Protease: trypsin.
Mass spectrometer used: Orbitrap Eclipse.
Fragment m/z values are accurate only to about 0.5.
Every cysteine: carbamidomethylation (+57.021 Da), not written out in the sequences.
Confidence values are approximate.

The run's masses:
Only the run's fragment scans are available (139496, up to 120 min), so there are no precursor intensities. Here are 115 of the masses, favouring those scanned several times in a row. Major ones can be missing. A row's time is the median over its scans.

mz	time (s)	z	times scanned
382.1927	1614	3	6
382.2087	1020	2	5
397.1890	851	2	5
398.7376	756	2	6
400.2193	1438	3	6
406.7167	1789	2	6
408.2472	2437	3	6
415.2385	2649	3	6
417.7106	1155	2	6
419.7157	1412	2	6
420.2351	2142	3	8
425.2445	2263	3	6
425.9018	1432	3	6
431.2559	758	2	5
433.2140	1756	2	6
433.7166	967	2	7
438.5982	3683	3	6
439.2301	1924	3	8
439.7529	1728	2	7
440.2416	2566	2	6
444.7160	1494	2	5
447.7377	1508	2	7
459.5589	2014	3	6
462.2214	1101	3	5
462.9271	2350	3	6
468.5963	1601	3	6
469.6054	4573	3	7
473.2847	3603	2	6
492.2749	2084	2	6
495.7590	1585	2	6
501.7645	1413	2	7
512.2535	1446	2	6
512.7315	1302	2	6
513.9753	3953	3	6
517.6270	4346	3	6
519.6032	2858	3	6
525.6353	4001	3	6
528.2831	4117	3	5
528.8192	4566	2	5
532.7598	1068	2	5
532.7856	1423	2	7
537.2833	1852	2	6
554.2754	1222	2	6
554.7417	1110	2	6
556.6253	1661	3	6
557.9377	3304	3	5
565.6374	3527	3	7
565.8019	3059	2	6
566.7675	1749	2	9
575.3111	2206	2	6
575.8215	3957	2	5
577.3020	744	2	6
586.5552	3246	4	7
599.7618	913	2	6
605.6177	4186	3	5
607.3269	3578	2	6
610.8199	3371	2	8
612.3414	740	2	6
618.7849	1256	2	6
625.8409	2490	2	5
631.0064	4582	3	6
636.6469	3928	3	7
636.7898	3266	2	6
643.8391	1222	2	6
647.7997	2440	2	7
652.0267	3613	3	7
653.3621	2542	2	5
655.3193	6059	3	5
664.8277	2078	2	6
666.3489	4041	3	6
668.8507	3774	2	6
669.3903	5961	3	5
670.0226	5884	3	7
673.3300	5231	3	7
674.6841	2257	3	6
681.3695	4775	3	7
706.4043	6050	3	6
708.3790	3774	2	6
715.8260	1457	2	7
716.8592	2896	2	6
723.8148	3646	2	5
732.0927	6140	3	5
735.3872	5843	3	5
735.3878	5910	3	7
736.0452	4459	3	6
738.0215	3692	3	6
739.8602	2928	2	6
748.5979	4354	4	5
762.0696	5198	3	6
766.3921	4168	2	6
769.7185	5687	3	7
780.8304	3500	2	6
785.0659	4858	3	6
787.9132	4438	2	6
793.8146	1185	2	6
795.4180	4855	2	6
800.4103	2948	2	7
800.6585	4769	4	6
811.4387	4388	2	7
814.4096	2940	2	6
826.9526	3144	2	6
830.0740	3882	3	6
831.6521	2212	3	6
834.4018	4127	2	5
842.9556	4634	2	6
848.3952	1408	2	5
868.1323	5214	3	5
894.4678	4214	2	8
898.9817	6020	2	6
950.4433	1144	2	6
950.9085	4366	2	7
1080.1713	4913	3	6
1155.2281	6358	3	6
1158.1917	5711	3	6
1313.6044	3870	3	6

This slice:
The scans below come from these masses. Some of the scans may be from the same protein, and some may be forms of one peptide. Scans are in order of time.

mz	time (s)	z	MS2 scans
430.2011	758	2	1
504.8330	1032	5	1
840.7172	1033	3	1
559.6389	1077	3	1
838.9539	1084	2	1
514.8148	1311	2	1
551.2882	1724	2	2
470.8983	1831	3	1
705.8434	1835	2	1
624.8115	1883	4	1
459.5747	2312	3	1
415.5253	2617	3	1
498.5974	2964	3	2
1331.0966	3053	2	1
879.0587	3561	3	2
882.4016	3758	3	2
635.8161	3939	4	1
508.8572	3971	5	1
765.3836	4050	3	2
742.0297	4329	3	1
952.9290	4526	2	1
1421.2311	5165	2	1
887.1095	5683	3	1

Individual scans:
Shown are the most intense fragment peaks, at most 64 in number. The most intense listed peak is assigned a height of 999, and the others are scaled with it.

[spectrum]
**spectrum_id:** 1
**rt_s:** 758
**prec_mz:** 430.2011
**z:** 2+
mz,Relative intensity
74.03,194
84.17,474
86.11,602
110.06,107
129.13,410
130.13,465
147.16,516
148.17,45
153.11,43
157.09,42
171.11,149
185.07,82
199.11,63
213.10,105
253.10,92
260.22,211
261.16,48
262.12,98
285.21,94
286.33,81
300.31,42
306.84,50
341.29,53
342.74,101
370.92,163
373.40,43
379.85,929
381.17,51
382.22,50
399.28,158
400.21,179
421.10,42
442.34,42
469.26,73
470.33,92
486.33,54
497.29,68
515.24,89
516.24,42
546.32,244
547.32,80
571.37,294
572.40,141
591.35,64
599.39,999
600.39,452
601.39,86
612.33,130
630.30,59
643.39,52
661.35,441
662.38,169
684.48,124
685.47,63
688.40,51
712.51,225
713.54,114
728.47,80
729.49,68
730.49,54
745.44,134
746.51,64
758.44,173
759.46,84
Peak labels:
147.16	y1+ +K
262.12	y2+ +D
399.28	y3+ +H
546.32	y4+ +F
661.35	y5+ +D
758.44	y6+ +P
379.85	y6++
199.11	b2+ +TP
129.13	y1-H2O+
130.13	y1-NH3+
381.17	y3-H2O+
643.39	y5-H2O+
74.03	a1+
171.11	a2+
110.06	imm(H)
547.32	y4+ M+1
662.38	y5+ M+1
759.46	y6+ M+1
Assignment: TPDFHDK
Probability correct: 0.95

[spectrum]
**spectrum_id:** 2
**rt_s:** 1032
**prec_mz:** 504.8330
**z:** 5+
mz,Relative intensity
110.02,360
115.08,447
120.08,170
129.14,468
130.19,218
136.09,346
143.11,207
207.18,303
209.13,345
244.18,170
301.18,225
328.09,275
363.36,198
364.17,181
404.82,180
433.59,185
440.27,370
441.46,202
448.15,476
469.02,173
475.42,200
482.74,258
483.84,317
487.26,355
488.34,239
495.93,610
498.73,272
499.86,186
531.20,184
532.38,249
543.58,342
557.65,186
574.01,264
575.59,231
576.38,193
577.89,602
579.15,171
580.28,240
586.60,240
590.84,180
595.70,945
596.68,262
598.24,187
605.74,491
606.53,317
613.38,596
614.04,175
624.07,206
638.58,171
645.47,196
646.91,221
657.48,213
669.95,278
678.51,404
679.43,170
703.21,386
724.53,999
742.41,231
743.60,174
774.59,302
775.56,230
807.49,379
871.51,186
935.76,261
Peak labels:
448.15	y3+ +LCR
742.41	y5+ +FM(ox)
605.74	y9++
669.95	y10++ +K
807.49	y12++ +CD
935.76	y15++ +GAQ
624.07	y15+++
678.51	y16+++ +Y
143.11	b2+ +AA
646.91	b12-H2O++
115.08	a2+
871.51	y6+ or y13++
110.02	imm(H)
120.08	imm(F)
136.09	imm(Y)
Assignment: AAAHHYGAQCDKPNKEFM(ox)LCR
Probability correct: 0.99

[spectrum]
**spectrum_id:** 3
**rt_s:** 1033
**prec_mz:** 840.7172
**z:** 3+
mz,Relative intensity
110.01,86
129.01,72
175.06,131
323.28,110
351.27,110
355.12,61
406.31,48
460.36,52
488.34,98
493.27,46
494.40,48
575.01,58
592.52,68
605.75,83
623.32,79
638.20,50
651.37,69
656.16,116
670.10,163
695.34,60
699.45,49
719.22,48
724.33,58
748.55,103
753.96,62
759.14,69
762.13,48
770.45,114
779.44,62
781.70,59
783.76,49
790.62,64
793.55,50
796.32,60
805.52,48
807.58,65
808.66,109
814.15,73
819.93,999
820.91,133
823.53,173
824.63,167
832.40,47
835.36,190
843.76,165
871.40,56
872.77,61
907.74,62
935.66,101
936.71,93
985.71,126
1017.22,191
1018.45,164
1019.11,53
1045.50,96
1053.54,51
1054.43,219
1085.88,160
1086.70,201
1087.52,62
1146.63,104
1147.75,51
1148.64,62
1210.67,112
Same neutral mass as scan 2, in a different charge state and at about the same time. Shared peaks include scan 2's y10++, y12++ and y15++.
Peak labels:
175.06	y1+ +R
1210.67	y9+
670.10	y10++ +K
807.58	y12++ +CD
935.66	y15++ +GAQ
1017.22	y16++ +Y
1085.88	y17++ +H
351.27	b4+
488.34	b5+ +H
651.37	b6+ +Y
779.44	b8+ +GA
656.16	b12++
323.28	a4+
460.36	a5+
110.01	imm(H)
Assignment: AAAHHYGAQCDKPNKEFM(ox)LCR
Probability correct: 0.99

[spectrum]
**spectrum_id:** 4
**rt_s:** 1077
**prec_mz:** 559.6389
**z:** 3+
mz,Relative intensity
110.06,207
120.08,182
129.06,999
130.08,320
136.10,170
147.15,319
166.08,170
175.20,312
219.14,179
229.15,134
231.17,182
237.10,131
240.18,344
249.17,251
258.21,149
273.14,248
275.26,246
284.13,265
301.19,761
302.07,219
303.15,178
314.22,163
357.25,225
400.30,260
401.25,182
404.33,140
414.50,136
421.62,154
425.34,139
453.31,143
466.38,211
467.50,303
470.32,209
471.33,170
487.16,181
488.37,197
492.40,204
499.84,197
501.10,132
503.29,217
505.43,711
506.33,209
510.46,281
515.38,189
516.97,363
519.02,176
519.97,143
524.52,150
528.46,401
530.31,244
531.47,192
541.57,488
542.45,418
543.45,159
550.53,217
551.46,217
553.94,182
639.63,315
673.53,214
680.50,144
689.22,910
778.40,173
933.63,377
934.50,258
Peak labels:
147.15	y1+ +K
275.26	y2+ +K
404.33	y3+ +E
673.53	y6+ +GIV
933.63	y8+ +PY
467.50	y8++
639.63	y11++ +SEK
689.22	y12++ +V
505.43	y13+++ +H
301.19	b2+ +YH
400.30	b3+ +V
129.06	y1-H2O+
258.21	y2-NH3+
273.14	a2+
553.94	parent-H2O+++
110.06	imm(H)
136.10	imm(Y)
934.50	y8+ M+1
Assignment: YHVSEKPYGIVEKK
Probability correct: 0.99

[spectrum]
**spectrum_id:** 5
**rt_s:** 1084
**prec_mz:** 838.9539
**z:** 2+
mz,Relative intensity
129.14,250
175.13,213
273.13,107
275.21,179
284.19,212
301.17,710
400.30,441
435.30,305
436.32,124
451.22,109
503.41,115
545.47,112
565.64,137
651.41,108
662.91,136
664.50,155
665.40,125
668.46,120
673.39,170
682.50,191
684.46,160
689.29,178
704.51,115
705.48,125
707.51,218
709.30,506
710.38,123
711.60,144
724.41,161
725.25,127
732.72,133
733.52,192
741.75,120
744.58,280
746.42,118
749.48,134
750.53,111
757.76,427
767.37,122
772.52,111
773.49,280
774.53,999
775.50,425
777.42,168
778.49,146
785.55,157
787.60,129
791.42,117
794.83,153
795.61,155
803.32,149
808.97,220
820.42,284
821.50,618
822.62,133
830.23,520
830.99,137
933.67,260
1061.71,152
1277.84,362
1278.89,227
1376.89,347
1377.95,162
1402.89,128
Same neutral mass as scan 4, at another charge and at about the same time. Recurring here: that scan's b2+, b3+, y2+, y6+, y8+ and y12++.
Peak labels:
275.21	y2+ +KK
503.41	y4+ +VE
673.39	y6+ +GI
933.67	y8+ +PY
1061.71	y9+ +K
1277.84	y11+ +SE
1376.89	y12+ +V
689.29	y12++
757.76	y13++ +H
301.17	b2+ +YH
400.30	b3+ +V
744.58	b6+ +SEK
1402.89	b12+
129.14	y1-H2O+
830.23	parent-H2O++
1278.89	y11+ M+1
1377.95	y12+ M+1
Assignment: YHVSEKPYGIVEKK
Probability correct: 0.99

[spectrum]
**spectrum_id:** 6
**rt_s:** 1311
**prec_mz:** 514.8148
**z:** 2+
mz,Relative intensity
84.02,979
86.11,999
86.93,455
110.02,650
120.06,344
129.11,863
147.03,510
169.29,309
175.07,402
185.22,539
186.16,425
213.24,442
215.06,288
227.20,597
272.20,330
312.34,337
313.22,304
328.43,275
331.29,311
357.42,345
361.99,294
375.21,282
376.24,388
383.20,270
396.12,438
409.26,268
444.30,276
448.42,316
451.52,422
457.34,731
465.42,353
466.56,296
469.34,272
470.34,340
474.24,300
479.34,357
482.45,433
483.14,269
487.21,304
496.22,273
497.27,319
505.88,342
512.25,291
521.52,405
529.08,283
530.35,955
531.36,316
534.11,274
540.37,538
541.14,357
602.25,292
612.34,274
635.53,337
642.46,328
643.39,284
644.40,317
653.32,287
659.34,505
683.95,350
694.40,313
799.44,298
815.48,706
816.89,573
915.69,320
Peak labels:
175.07	y1+ +R
376.24	y3+ +NS
602.25	y5+ +LL
540.37	b5+
653.32	b6+ +L
409.26	b4-H2O+
328.43	a3+ or y6-H2O++
505.88	parent-H2O++
86.11	imm(L/I)
Assignment: KVQALLNSR
Probability correct: 0.30
Could also be: IVDAVLSRR, 0.05
Another sequence also explains some of the peaks.

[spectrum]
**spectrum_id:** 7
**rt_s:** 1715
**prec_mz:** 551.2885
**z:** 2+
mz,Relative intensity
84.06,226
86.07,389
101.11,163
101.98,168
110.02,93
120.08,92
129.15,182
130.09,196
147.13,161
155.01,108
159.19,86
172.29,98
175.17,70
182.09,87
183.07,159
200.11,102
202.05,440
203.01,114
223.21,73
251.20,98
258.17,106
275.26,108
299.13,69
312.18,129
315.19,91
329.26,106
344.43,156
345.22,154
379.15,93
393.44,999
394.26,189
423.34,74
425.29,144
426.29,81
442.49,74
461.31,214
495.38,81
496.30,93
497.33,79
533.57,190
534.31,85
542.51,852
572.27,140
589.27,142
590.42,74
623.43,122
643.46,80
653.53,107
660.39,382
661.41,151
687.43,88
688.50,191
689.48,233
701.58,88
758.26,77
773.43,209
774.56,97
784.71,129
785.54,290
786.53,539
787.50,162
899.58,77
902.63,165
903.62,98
Peak labels:
147.13	y1+ +K
275.26	y2+ +Q
461.31	y3+ +W
589.27	y4+ +Q
660.39	y5+ +A
773.43	y6+ +L
902.63	y7+ +E
200.11	b2+ +QA
329.26	b3+ +E
129.15	y1-H2O+
130.09	y1-NH3+
258.17	y2-NH3+
643.46	y5-NH3+
182.09	b2-H2O+
183.07	b2-NH3+
312.18	b3-NH3+
425.29	b4-NH3+
495.38	b5-H2O+
496.30	b5-NH3+
623.43	b6-H2O+
101.11	a1+
542.51	parent-H2O++
86.07	imm(L/I)
159.19	imm(W)
661.41	y5+ M+1
774.56	y6+ M+1
903.62	y7+ M+1
Assignment: QAELAQWQK
Probability correct: 0.99

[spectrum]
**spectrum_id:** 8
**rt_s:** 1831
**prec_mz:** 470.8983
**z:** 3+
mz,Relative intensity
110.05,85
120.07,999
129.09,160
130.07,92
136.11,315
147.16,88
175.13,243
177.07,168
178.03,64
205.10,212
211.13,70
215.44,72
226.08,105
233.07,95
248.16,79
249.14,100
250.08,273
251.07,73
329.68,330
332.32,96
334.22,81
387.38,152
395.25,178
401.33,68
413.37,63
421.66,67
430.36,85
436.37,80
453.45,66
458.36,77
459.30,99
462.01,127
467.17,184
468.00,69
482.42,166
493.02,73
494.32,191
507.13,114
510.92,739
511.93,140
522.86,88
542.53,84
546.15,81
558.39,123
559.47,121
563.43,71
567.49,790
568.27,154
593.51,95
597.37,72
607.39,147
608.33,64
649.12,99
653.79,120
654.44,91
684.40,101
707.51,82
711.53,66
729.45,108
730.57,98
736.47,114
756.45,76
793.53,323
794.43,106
Peak labels:
175.13	y1+ +R
430.36	y3+ +VR
329.68	y5++ +VE
387.38	y6++ +D
467.17	y7++ +C
510.92	y8++ +S
567.49	y9++ +L
649.12	y10++ +Y
413.37	y3-NH3+
756.45	y6-NH3+
458.36	y7-H2O++
482.42	b8-H2O++
250.08	a2+
136.11	imm(Y)
Assignment: NYLSCDVEVRR
Probability correct: 0.99

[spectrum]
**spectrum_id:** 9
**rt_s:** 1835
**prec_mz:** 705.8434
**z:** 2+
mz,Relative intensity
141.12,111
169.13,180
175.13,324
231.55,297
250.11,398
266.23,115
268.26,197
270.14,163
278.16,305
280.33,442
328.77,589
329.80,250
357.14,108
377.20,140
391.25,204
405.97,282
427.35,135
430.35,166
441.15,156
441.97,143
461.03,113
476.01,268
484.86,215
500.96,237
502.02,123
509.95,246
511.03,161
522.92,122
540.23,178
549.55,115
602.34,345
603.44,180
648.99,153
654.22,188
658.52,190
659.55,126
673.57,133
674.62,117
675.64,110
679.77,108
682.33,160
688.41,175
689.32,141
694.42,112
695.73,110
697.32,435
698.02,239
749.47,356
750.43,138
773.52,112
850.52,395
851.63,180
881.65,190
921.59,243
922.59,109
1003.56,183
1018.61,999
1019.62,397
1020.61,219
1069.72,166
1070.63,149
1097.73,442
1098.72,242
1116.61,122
Same neutral mass as scan 8, at another charge and at about the same time. Recurring here: scan 8's y1+, y3+ and y10++.
Peak labels:
175.13	y1+ +R
430.35	y3+ +VR
658.52	y5+ +VE
773.52	y6+ +D
648.99	y10++
278.16	b2+ +NY
391.25	b3+ +L
1116.61	y9-NH3+
250.11	a2+
Assignment: NYLSCDVEVRR
Probability correct: 0.99

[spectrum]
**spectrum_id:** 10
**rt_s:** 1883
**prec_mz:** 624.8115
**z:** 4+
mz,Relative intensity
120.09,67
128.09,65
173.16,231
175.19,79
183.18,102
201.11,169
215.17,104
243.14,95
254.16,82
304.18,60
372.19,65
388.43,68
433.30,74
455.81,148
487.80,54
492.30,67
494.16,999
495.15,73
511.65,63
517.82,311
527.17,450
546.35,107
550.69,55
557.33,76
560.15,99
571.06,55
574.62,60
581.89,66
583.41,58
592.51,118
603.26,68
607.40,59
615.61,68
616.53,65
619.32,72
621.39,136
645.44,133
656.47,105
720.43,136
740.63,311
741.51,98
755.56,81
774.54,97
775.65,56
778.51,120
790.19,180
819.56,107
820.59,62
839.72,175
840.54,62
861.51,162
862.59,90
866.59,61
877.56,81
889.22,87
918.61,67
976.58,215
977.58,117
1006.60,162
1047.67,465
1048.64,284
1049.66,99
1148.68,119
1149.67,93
Peak labels:
175.19	y1+ +R
492.30	y4+ +GM(ox)L
621.39	y5+ +E
720.43	y6+ +V
819.56	y7+ +V
918.61	y8+ +V
581.89	b10++
740.63	b13++ +SDD
494.16	b13+++
790.19	b14++ +V
527.17	b14+++
839.72	b15++ +V
560.15	b15+++
889.22	b16++ +V
603.26	y5-H2O+
517.82	y14-H2O+++
254.16	b2-NH3+
607.40	b5-H2O+
243.14	a2+
455.81	b12+++ or b8-H2O++
820.59	y7+ M+1
Assignment: NRRPTSESPHSDDVVVVEGM(ox)LR
Probability correct: 0.90

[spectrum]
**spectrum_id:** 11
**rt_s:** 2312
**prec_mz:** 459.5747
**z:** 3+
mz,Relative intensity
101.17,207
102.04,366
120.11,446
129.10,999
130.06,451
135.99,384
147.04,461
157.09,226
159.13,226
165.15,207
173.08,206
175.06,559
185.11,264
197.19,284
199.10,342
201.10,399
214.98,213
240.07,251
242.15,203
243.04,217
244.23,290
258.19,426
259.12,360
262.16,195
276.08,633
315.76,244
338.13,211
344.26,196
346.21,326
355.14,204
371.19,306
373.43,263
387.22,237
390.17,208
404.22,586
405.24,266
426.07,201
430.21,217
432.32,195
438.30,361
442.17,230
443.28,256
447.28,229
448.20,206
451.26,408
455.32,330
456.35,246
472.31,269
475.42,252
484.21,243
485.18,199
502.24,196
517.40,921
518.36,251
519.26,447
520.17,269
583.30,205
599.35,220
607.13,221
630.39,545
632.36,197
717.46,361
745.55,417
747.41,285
Peak labels:
147.04	y1+ +K
404.22	y3+ +KE
517.40	y4+ +L
630.39	y5+ +I
315.76	y5++
745.55	y6+ +D
373.43	y6++
390.17	b3+ +M(ox)QN
519.26	b4+ +E
632.36	b5+ +L
747.41	b6+ +D
129.10	y1-H2O+
387.22	y3-NH3+
502.24	b4-NH3+
120.11	a1+
276.08	y2+ or b2+
518.36	y4+ M+1
Assignment: M(ox)QNELDILKEK
Probability correct: 0.99

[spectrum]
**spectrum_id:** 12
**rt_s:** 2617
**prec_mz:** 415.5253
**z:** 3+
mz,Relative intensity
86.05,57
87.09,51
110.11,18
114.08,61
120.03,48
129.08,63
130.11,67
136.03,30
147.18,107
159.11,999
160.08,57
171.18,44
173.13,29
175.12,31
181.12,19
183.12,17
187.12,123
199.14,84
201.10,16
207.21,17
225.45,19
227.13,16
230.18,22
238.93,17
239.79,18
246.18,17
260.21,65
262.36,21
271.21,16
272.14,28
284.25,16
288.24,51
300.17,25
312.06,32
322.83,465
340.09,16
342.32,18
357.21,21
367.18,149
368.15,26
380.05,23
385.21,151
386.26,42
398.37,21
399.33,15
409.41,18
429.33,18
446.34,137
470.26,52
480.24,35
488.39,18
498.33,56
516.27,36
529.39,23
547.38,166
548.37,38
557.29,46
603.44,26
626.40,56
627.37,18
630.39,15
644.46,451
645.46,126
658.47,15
Peak labels:
147.18	y1+ +K
446.34	y6+
322.83	b9++
187.12	y2-NH3+
Assignment: NSGAGSGGGGPGGAGGK
Probability correct: 0.45

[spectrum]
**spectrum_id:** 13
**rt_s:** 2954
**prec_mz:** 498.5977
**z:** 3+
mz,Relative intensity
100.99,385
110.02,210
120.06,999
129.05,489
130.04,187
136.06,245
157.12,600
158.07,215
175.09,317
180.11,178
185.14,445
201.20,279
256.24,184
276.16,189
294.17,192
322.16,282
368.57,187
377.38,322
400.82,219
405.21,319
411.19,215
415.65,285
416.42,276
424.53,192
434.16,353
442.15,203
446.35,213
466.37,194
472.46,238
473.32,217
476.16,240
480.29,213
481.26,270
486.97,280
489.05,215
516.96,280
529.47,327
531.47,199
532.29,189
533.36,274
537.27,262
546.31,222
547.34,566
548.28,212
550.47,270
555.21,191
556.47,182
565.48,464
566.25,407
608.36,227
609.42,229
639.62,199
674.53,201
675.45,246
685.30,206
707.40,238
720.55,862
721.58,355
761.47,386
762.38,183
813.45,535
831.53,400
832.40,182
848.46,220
Peak labels:
294.17	y2+ +FK
550.47	y4+ +QQ
720.55	y6+ +GL
848.46	y7+ +Q
201.20	b2+ +LS
476.16	b4+ +QM(ox)
547.34	b5+ +A
831.53	b8+ +VQG
674.53	b12++
533.36	y4-NH3+
120.06	imm(F)
548.28	b5+ M+1
721.58	y6+ M+1
832.40	b8+ M+1
Assignment: LSQM(ox)AVQGLQQFK
Probability correct: 0.99

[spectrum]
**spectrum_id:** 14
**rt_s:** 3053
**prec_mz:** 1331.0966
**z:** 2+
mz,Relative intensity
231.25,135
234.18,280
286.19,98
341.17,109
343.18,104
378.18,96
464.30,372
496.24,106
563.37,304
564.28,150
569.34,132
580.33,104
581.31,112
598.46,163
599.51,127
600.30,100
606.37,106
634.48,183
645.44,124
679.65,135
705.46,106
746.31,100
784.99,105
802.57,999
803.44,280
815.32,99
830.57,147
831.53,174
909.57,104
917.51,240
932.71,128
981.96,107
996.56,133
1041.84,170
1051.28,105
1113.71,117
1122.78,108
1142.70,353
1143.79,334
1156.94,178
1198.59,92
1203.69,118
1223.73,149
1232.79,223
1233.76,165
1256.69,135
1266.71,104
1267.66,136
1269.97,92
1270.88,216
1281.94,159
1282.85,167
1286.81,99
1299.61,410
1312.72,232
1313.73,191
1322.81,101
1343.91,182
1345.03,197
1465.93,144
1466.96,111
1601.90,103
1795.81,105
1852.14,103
Peak labels:
234.18	y2+ +SK
464.30	y4+ +TE
563.37	y5+ +V
634.48	y6+ +A
705.46	y7+ +A
802.57	y8+ +P
917.51	y9+ +D
1142.70	y11+ +PK
1256.69	y12+ +N
1601.90	y15+ +EES
286.19	b3+ +GEV
645.44	b6-H2O+
564.28	y5+ M+1
803.44	y8+ M+1
Assignment: GEVTEM(ox)FSYEESNPKDPAAVTESK
Probability correct: 0.99

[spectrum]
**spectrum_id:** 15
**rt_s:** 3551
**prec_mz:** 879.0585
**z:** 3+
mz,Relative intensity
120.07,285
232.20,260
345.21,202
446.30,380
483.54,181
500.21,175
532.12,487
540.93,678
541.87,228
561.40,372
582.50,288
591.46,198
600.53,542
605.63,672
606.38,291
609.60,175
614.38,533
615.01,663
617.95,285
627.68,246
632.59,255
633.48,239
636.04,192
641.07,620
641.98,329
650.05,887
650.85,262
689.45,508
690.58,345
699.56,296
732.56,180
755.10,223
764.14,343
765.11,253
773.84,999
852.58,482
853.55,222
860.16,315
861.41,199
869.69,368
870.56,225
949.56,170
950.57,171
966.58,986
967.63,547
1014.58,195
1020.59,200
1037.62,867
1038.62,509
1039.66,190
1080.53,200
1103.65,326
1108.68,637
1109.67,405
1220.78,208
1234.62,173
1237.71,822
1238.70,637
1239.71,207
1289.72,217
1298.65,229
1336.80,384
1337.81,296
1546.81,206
Peak labels: -
Assignment: unidentified

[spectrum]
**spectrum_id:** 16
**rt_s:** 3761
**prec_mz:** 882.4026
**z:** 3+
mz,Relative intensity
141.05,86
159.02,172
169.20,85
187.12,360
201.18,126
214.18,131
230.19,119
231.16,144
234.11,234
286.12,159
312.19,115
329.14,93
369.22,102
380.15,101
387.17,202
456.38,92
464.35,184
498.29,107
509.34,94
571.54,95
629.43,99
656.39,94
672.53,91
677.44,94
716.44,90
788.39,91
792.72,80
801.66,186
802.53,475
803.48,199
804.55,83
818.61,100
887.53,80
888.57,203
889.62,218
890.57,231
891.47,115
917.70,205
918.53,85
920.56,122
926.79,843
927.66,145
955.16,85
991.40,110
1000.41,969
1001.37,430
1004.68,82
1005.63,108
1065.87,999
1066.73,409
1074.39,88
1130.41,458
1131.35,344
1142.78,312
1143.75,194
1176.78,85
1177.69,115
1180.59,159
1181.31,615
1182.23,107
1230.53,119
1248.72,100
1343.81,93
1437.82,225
Against scan 14, this peptide measures about 15.99 Da lighter. The peaks in common include scan 14's b3+, y2+, y4+, y8+ and y11+.
Peak labels:
234.11	y2+ +SK
464.35	y4+ +TE
802.53	y8+
1142.78	y11+ +PKD
1343.81	y13+ +SN
672.53	y13++
801.66	y15++ +EE
926.79	y17++ +SY
1000.41	y18++ +F
1065.87	y19++ +M
1130.41	y20++ +E
1180.59	y21++ +T
1230.53	y22++ +V
187.12	b2+ +GE
286.12	b3+ +V
387.17	b4+ +T
169.20	b2-H2O+
369.22	b4-H2O+
498.29	b5-H2O+
159.02	a2+
917.70	y9+ or y17-H2O++
803.48	y8+ M+1
1143.75	y11+ M+1
Assignment: GEVTEMFSYEESNPKDPAAVTESK
Probability correct: 0.99

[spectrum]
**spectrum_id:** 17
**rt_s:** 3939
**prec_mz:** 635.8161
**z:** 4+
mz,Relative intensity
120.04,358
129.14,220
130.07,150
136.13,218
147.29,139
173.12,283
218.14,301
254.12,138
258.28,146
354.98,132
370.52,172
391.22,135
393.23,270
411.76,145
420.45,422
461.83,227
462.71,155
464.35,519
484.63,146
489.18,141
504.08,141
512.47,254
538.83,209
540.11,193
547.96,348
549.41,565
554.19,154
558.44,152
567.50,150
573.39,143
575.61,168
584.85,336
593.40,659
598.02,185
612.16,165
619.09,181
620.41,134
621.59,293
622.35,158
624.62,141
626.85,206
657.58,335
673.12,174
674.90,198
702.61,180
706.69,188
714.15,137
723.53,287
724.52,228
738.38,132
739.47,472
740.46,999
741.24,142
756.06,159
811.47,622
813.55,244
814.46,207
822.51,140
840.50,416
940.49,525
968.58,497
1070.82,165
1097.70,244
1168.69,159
Peak labels:
147.29	y1+ +K
218.14	y2+ +A
489.18	y5+ +VGD
723.53	y7+ +FS
461.83	b8++
512.47	b9++ +T
547.96	b10++ +A
621.59	b11++ +F
706.69	b13++ +AV
129.14	y1-H2O+
120.04	imm(F)
136.13	imm(Y)
Assignment: VDLRDHGETAFAVYDKFSVGDAK
Probability correct: 0.99

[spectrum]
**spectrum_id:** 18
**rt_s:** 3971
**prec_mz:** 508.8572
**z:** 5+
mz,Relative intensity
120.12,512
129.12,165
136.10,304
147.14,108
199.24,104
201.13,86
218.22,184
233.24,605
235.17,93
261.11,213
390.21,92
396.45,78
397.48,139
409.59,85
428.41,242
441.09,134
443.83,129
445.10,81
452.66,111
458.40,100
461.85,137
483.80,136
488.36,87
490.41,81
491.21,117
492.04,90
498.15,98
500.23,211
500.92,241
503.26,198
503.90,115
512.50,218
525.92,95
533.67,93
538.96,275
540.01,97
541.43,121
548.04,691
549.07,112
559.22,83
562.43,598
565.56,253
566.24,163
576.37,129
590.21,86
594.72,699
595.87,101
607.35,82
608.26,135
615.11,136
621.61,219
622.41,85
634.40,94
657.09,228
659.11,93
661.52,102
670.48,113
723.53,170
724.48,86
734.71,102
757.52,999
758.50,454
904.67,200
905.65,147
The same neutral mass as scan 17, in a different charge state. The peaks in common include scan 17's b8++, b9++, b10++, b11++, y1+ and y2+.
Peak labels:
147.14	y1+ +K
218.22	y2+ +A
390.21	y4+ +GD
576.37	y6+ +SV
615.11	y11++
397.48	b7++
461.85	b8++ +E
512.50	b9++ +T
548.04	b10++ +A
621.61	b11++ +F
657.09	b12++ +A
129.12	y1-H2O+
201.13	y2-NH3+
559.22	y6-NH3+
120.12	imm(F)
136.10	imm(Y)
Assignment: VDLRDHGETAFAVYDKFSVGDAK
Probability correct: 0.90

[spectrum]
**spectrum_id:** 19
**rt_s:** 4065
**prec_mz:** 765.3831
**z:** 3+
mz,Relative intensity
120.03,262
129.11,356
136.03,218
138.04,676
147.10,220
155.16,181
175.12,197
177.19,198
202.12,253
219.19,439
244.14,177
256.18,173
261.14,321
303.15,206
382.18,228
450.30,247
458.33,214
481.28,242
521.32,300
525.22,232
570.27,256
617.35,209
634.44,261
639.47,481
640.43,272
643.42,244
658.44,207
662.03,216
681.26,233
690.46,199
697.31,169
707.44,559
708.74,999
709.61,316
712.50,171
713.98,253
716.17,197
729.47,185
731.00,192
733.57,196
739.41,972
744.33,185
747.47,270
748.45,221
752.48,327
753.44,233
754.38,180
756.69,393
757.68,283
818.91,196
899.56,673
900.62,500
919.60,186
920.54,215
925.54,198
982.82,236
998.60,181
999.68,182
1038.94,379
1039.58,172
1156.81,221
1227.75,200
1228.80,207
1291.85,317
Peak labels:
147.10	y1+ +K
261.14	y2+ +N
525.22	y4+ +TY
639.47	y5+ +N
752.48	y6+ +I
899.56	y7+ +F
450.30	y7++
998.60	y8+ +V
1156.81	y10+ +GT
1227.75	y11+ +A
1038.94	y18++
219.19	b2+ +AM(ox)
382.18	b3+ +Y
481.28	b4+ +V
697.31	b6+ +SE
129.11	y1-H2O+
920.54	b8-H2O+
1039.58	a9+
120.03	imm(F)
136.03	imm(Y)
Assignment: AM(ox)YVSEKLEAGTVFINTYNK
Probability correct: 0.99

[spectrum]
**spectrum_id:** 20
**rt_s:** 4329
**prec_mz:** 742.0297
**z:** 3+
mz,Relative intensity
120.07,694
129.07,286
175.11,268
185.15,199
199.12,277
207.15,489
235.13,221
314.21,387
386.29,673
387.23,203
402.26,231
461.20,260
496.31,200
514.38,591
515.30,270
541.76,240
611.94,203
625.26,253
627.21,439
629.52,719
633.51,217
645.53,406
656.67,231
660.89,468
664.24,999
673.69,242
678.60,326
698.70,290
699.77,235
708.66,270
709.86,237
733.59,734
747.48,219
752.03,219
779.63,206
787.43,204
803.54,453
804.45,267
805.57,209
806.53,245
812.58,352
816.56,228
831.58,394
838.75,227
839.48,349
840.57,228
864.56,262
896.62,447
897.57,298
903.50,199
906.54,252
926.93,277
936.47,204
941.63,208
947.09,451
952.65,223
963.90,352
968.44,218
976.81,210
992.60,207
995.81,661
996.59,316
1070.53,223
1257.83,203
Peak labels:
175.11	y1+ +R
386.29	y3+ +PN
514.38	y4+ +Q
627.21	y5+ +I
812.58	y7+ +AN
941.63	y8+ +E
1070.53	y9+ +E
673.69	y11++ +KM(ox)
896.62	y15++
947.09	y16++ +T
995.81	y17++ +P
664.24	y17+++
235.13	b2+ +FS
968.44	b17++
496.31	y4-H2O+
633.51	b11-H2O++
733.59	b13-H2O++
207.15	a2+
314.21	b3-H2O+ or y5++
120.07	imm(F)
387.23	y3+ M+1
515.30	y4+ M+1
Assignment: FSPTDFLAKM(ox)EEANIQPNR
Probability correct: 0.99

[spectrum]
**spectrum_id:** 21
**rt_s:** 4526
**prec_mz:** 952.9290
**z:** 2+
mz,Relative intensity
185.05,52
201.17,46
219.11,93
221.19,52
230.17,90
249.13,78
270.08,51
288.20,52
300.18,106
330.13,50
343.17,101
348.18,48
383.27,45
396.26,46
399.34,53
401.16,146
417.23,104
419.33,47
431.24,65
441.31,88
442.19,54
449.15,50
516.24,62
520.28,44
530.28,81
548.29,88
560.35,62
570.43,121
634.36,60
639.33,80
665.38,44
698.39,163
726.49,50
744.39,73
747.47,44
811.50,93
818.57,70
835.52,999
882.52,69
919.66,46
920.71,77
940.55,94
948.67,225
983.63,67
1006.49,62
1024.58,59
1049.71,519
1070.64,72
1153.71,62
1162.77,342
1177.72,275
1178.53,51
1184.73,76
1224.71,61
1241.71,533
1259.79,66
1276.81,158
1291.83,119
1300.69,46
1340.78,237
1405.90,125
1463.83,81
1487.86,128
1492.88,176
Peak labels:
288.20	y2+ +IR
726.49	y5+ +DYC
1024.58	y8+ +NSP
1300.69	y10+ +FE
1463.83	y11+ +Y
230.17	b2+ +ND
343.17	b3+ +L
270.08	y2-H2O+
431.24	y3-NH3+
1006.49	y8-H2O+
Assignment: NDLVYFENSPDYCIR
Probability correct: 0.90

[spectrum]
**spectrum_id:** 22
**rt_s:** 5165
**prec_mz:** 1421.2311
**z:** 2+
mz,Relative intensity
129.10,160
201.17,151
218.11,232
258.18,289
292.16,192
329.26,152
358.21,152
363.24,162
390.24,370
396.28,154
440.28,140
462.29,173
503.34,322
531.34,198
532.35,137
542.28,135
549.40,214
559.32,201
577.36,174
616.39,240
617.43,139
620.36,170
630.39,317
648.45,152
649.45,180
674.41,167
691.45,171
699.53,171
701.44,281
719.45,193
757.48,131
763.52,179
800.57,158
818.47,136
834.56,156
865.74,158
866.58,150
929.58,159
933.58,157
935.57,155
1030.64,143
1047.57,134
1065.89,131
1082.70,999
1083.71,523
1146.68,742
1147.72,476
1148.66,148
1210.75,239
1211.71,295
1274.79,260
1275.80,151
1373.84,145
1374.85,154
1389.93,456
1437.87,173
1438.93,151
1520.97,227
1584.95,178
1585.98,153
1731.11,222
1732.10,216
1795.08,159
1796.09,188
Peak labels:
218.11	y2+ +AK
390.24	y4+ +GD
503.34	y5+ +L
616.39	y6+ +L
763.52	y7+ +M(ox)
834.56	y8+ +A
935.57	y9+ +T
1146.68	y11+ +PN
1274.79	y12+ +K
1437.87	y13+ +Y
1584.95	y14+ +F
1795.08	y16+ +PI
201.17	b2+ +SL
258.18	b3+ +G
577.36	b6+ +VGY
648.45	b7+ +A
719.45	b8+ +A
818.47	b9+ +V
933.58	b10+ +D
1047.57	b11+ +N
129.10	y1-H2O+
396.28	b5-H2O+
559.32	b6-H2O+
630.39	b7-H2O+
701.44	b8-H2O+
800.57	b9-H2O+
1030.64	b11-NH3+
329.26	a4+
549.40	a6+
620.36	a7+
691.45	a8+
1147.72	y11+ M+1
1275.80	y12+ M+1
1438.93	y13+ M+1
1585.98	y14+ M+1
1796.09	y16+ M+1
Assignment: SLGVGYAAVDNPIFYKPNTAM(ox)LLGDAK
Probability correct: 0.99

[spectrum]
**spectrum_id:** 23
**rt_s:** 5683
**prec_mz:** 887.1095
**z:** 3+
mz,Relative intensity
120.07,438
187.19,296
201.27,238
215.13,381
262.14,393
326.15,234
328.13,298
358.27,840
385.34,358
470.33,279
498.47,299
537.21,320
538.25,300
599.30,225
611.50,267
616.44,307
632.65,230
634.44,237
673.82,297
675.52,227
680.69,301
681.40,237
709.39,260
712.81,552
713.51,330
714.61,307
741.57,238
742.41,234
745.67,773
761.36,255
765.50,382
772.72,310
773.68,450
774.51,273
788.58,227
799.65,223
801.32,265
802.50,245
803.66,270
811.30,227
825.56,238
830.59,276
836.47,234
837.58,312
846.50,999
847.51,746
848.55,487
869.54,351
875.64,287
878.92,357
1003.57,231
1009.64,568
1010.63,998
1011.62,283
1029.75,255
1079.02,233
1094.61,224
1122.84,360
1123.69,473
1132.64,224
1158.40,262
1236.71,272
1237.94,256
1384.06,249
Peak labels:
358.27	y4+
765.50	y7+ +YED
836.47	y8+ +A
745.67	y14++
773.68	y15++ +G
215.13	b2+ +TL
328.13	b3+ +L
385.34	b4+ +G
498.47	b5+ +I
611.50	b6+ +I
634.44	b12++
1029.75	b19++
470.33	a5+
187.19	a2+ or y2-NH3+
709.39	b14-H2O++ or b7-NH3+
Assignment: TLLGIIDCVQGPPAM(ox)LQAYEDPGGK
Probability correct: 0.90

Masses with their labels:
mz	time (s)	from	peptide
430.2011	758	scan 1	TPDFHDK
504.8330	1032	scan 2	AAAHHYGAQCDKPNKEFM(ox)LCR
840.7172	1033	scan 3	AAAHHYGAQCDKPNKEFM(ox)LCR
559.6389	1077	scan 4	YHVSEKPYGIVEKK
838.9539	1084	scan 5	YHVSEKPYGIVEKK
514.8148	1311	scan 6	KVQALLNSR (only a guess)
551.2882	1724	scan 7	QAELAQWQK
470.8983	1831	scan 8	NYLSCDVEVRR
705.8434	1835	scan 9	NYLSCDVEVRR
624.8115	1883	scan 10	NRRPTSESPHSDDVVVVEGM(ox)LR
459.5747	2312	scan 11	M(ox)QNELDILKEK
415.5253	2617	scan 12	NSGAGSGGGGPGGAGGK (only a guess)
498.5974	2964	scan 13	LSQM(ox)AVQGLQQFK
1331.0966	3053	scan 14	GEVTEM(ox)FSYEESNPKDPAAVTESK
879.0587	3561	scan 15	unassigned
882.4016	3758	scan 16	GEVTEMFSYEESNPKDPAAVTESK
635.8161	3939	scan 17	VDLRDHGETAFAVYDKFSVGDAK
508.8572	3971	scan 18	VDLRDHGETAFAVYDKFSVGDAK
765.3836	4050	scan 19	AM(ox)YVSEKLEAGTVFINTYNK
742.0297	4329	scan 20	FSPTDFLAKM(ox)EEANIQPNR
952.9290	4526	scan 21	NDLVYFENSPDYCIR
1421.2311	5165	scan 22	SLGVGYAAVDNPIFYKPNTAM(ox)LLGDAK
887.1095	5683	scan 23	TLLGIIDCVQGPPAM(ox)LQAYEDPGGK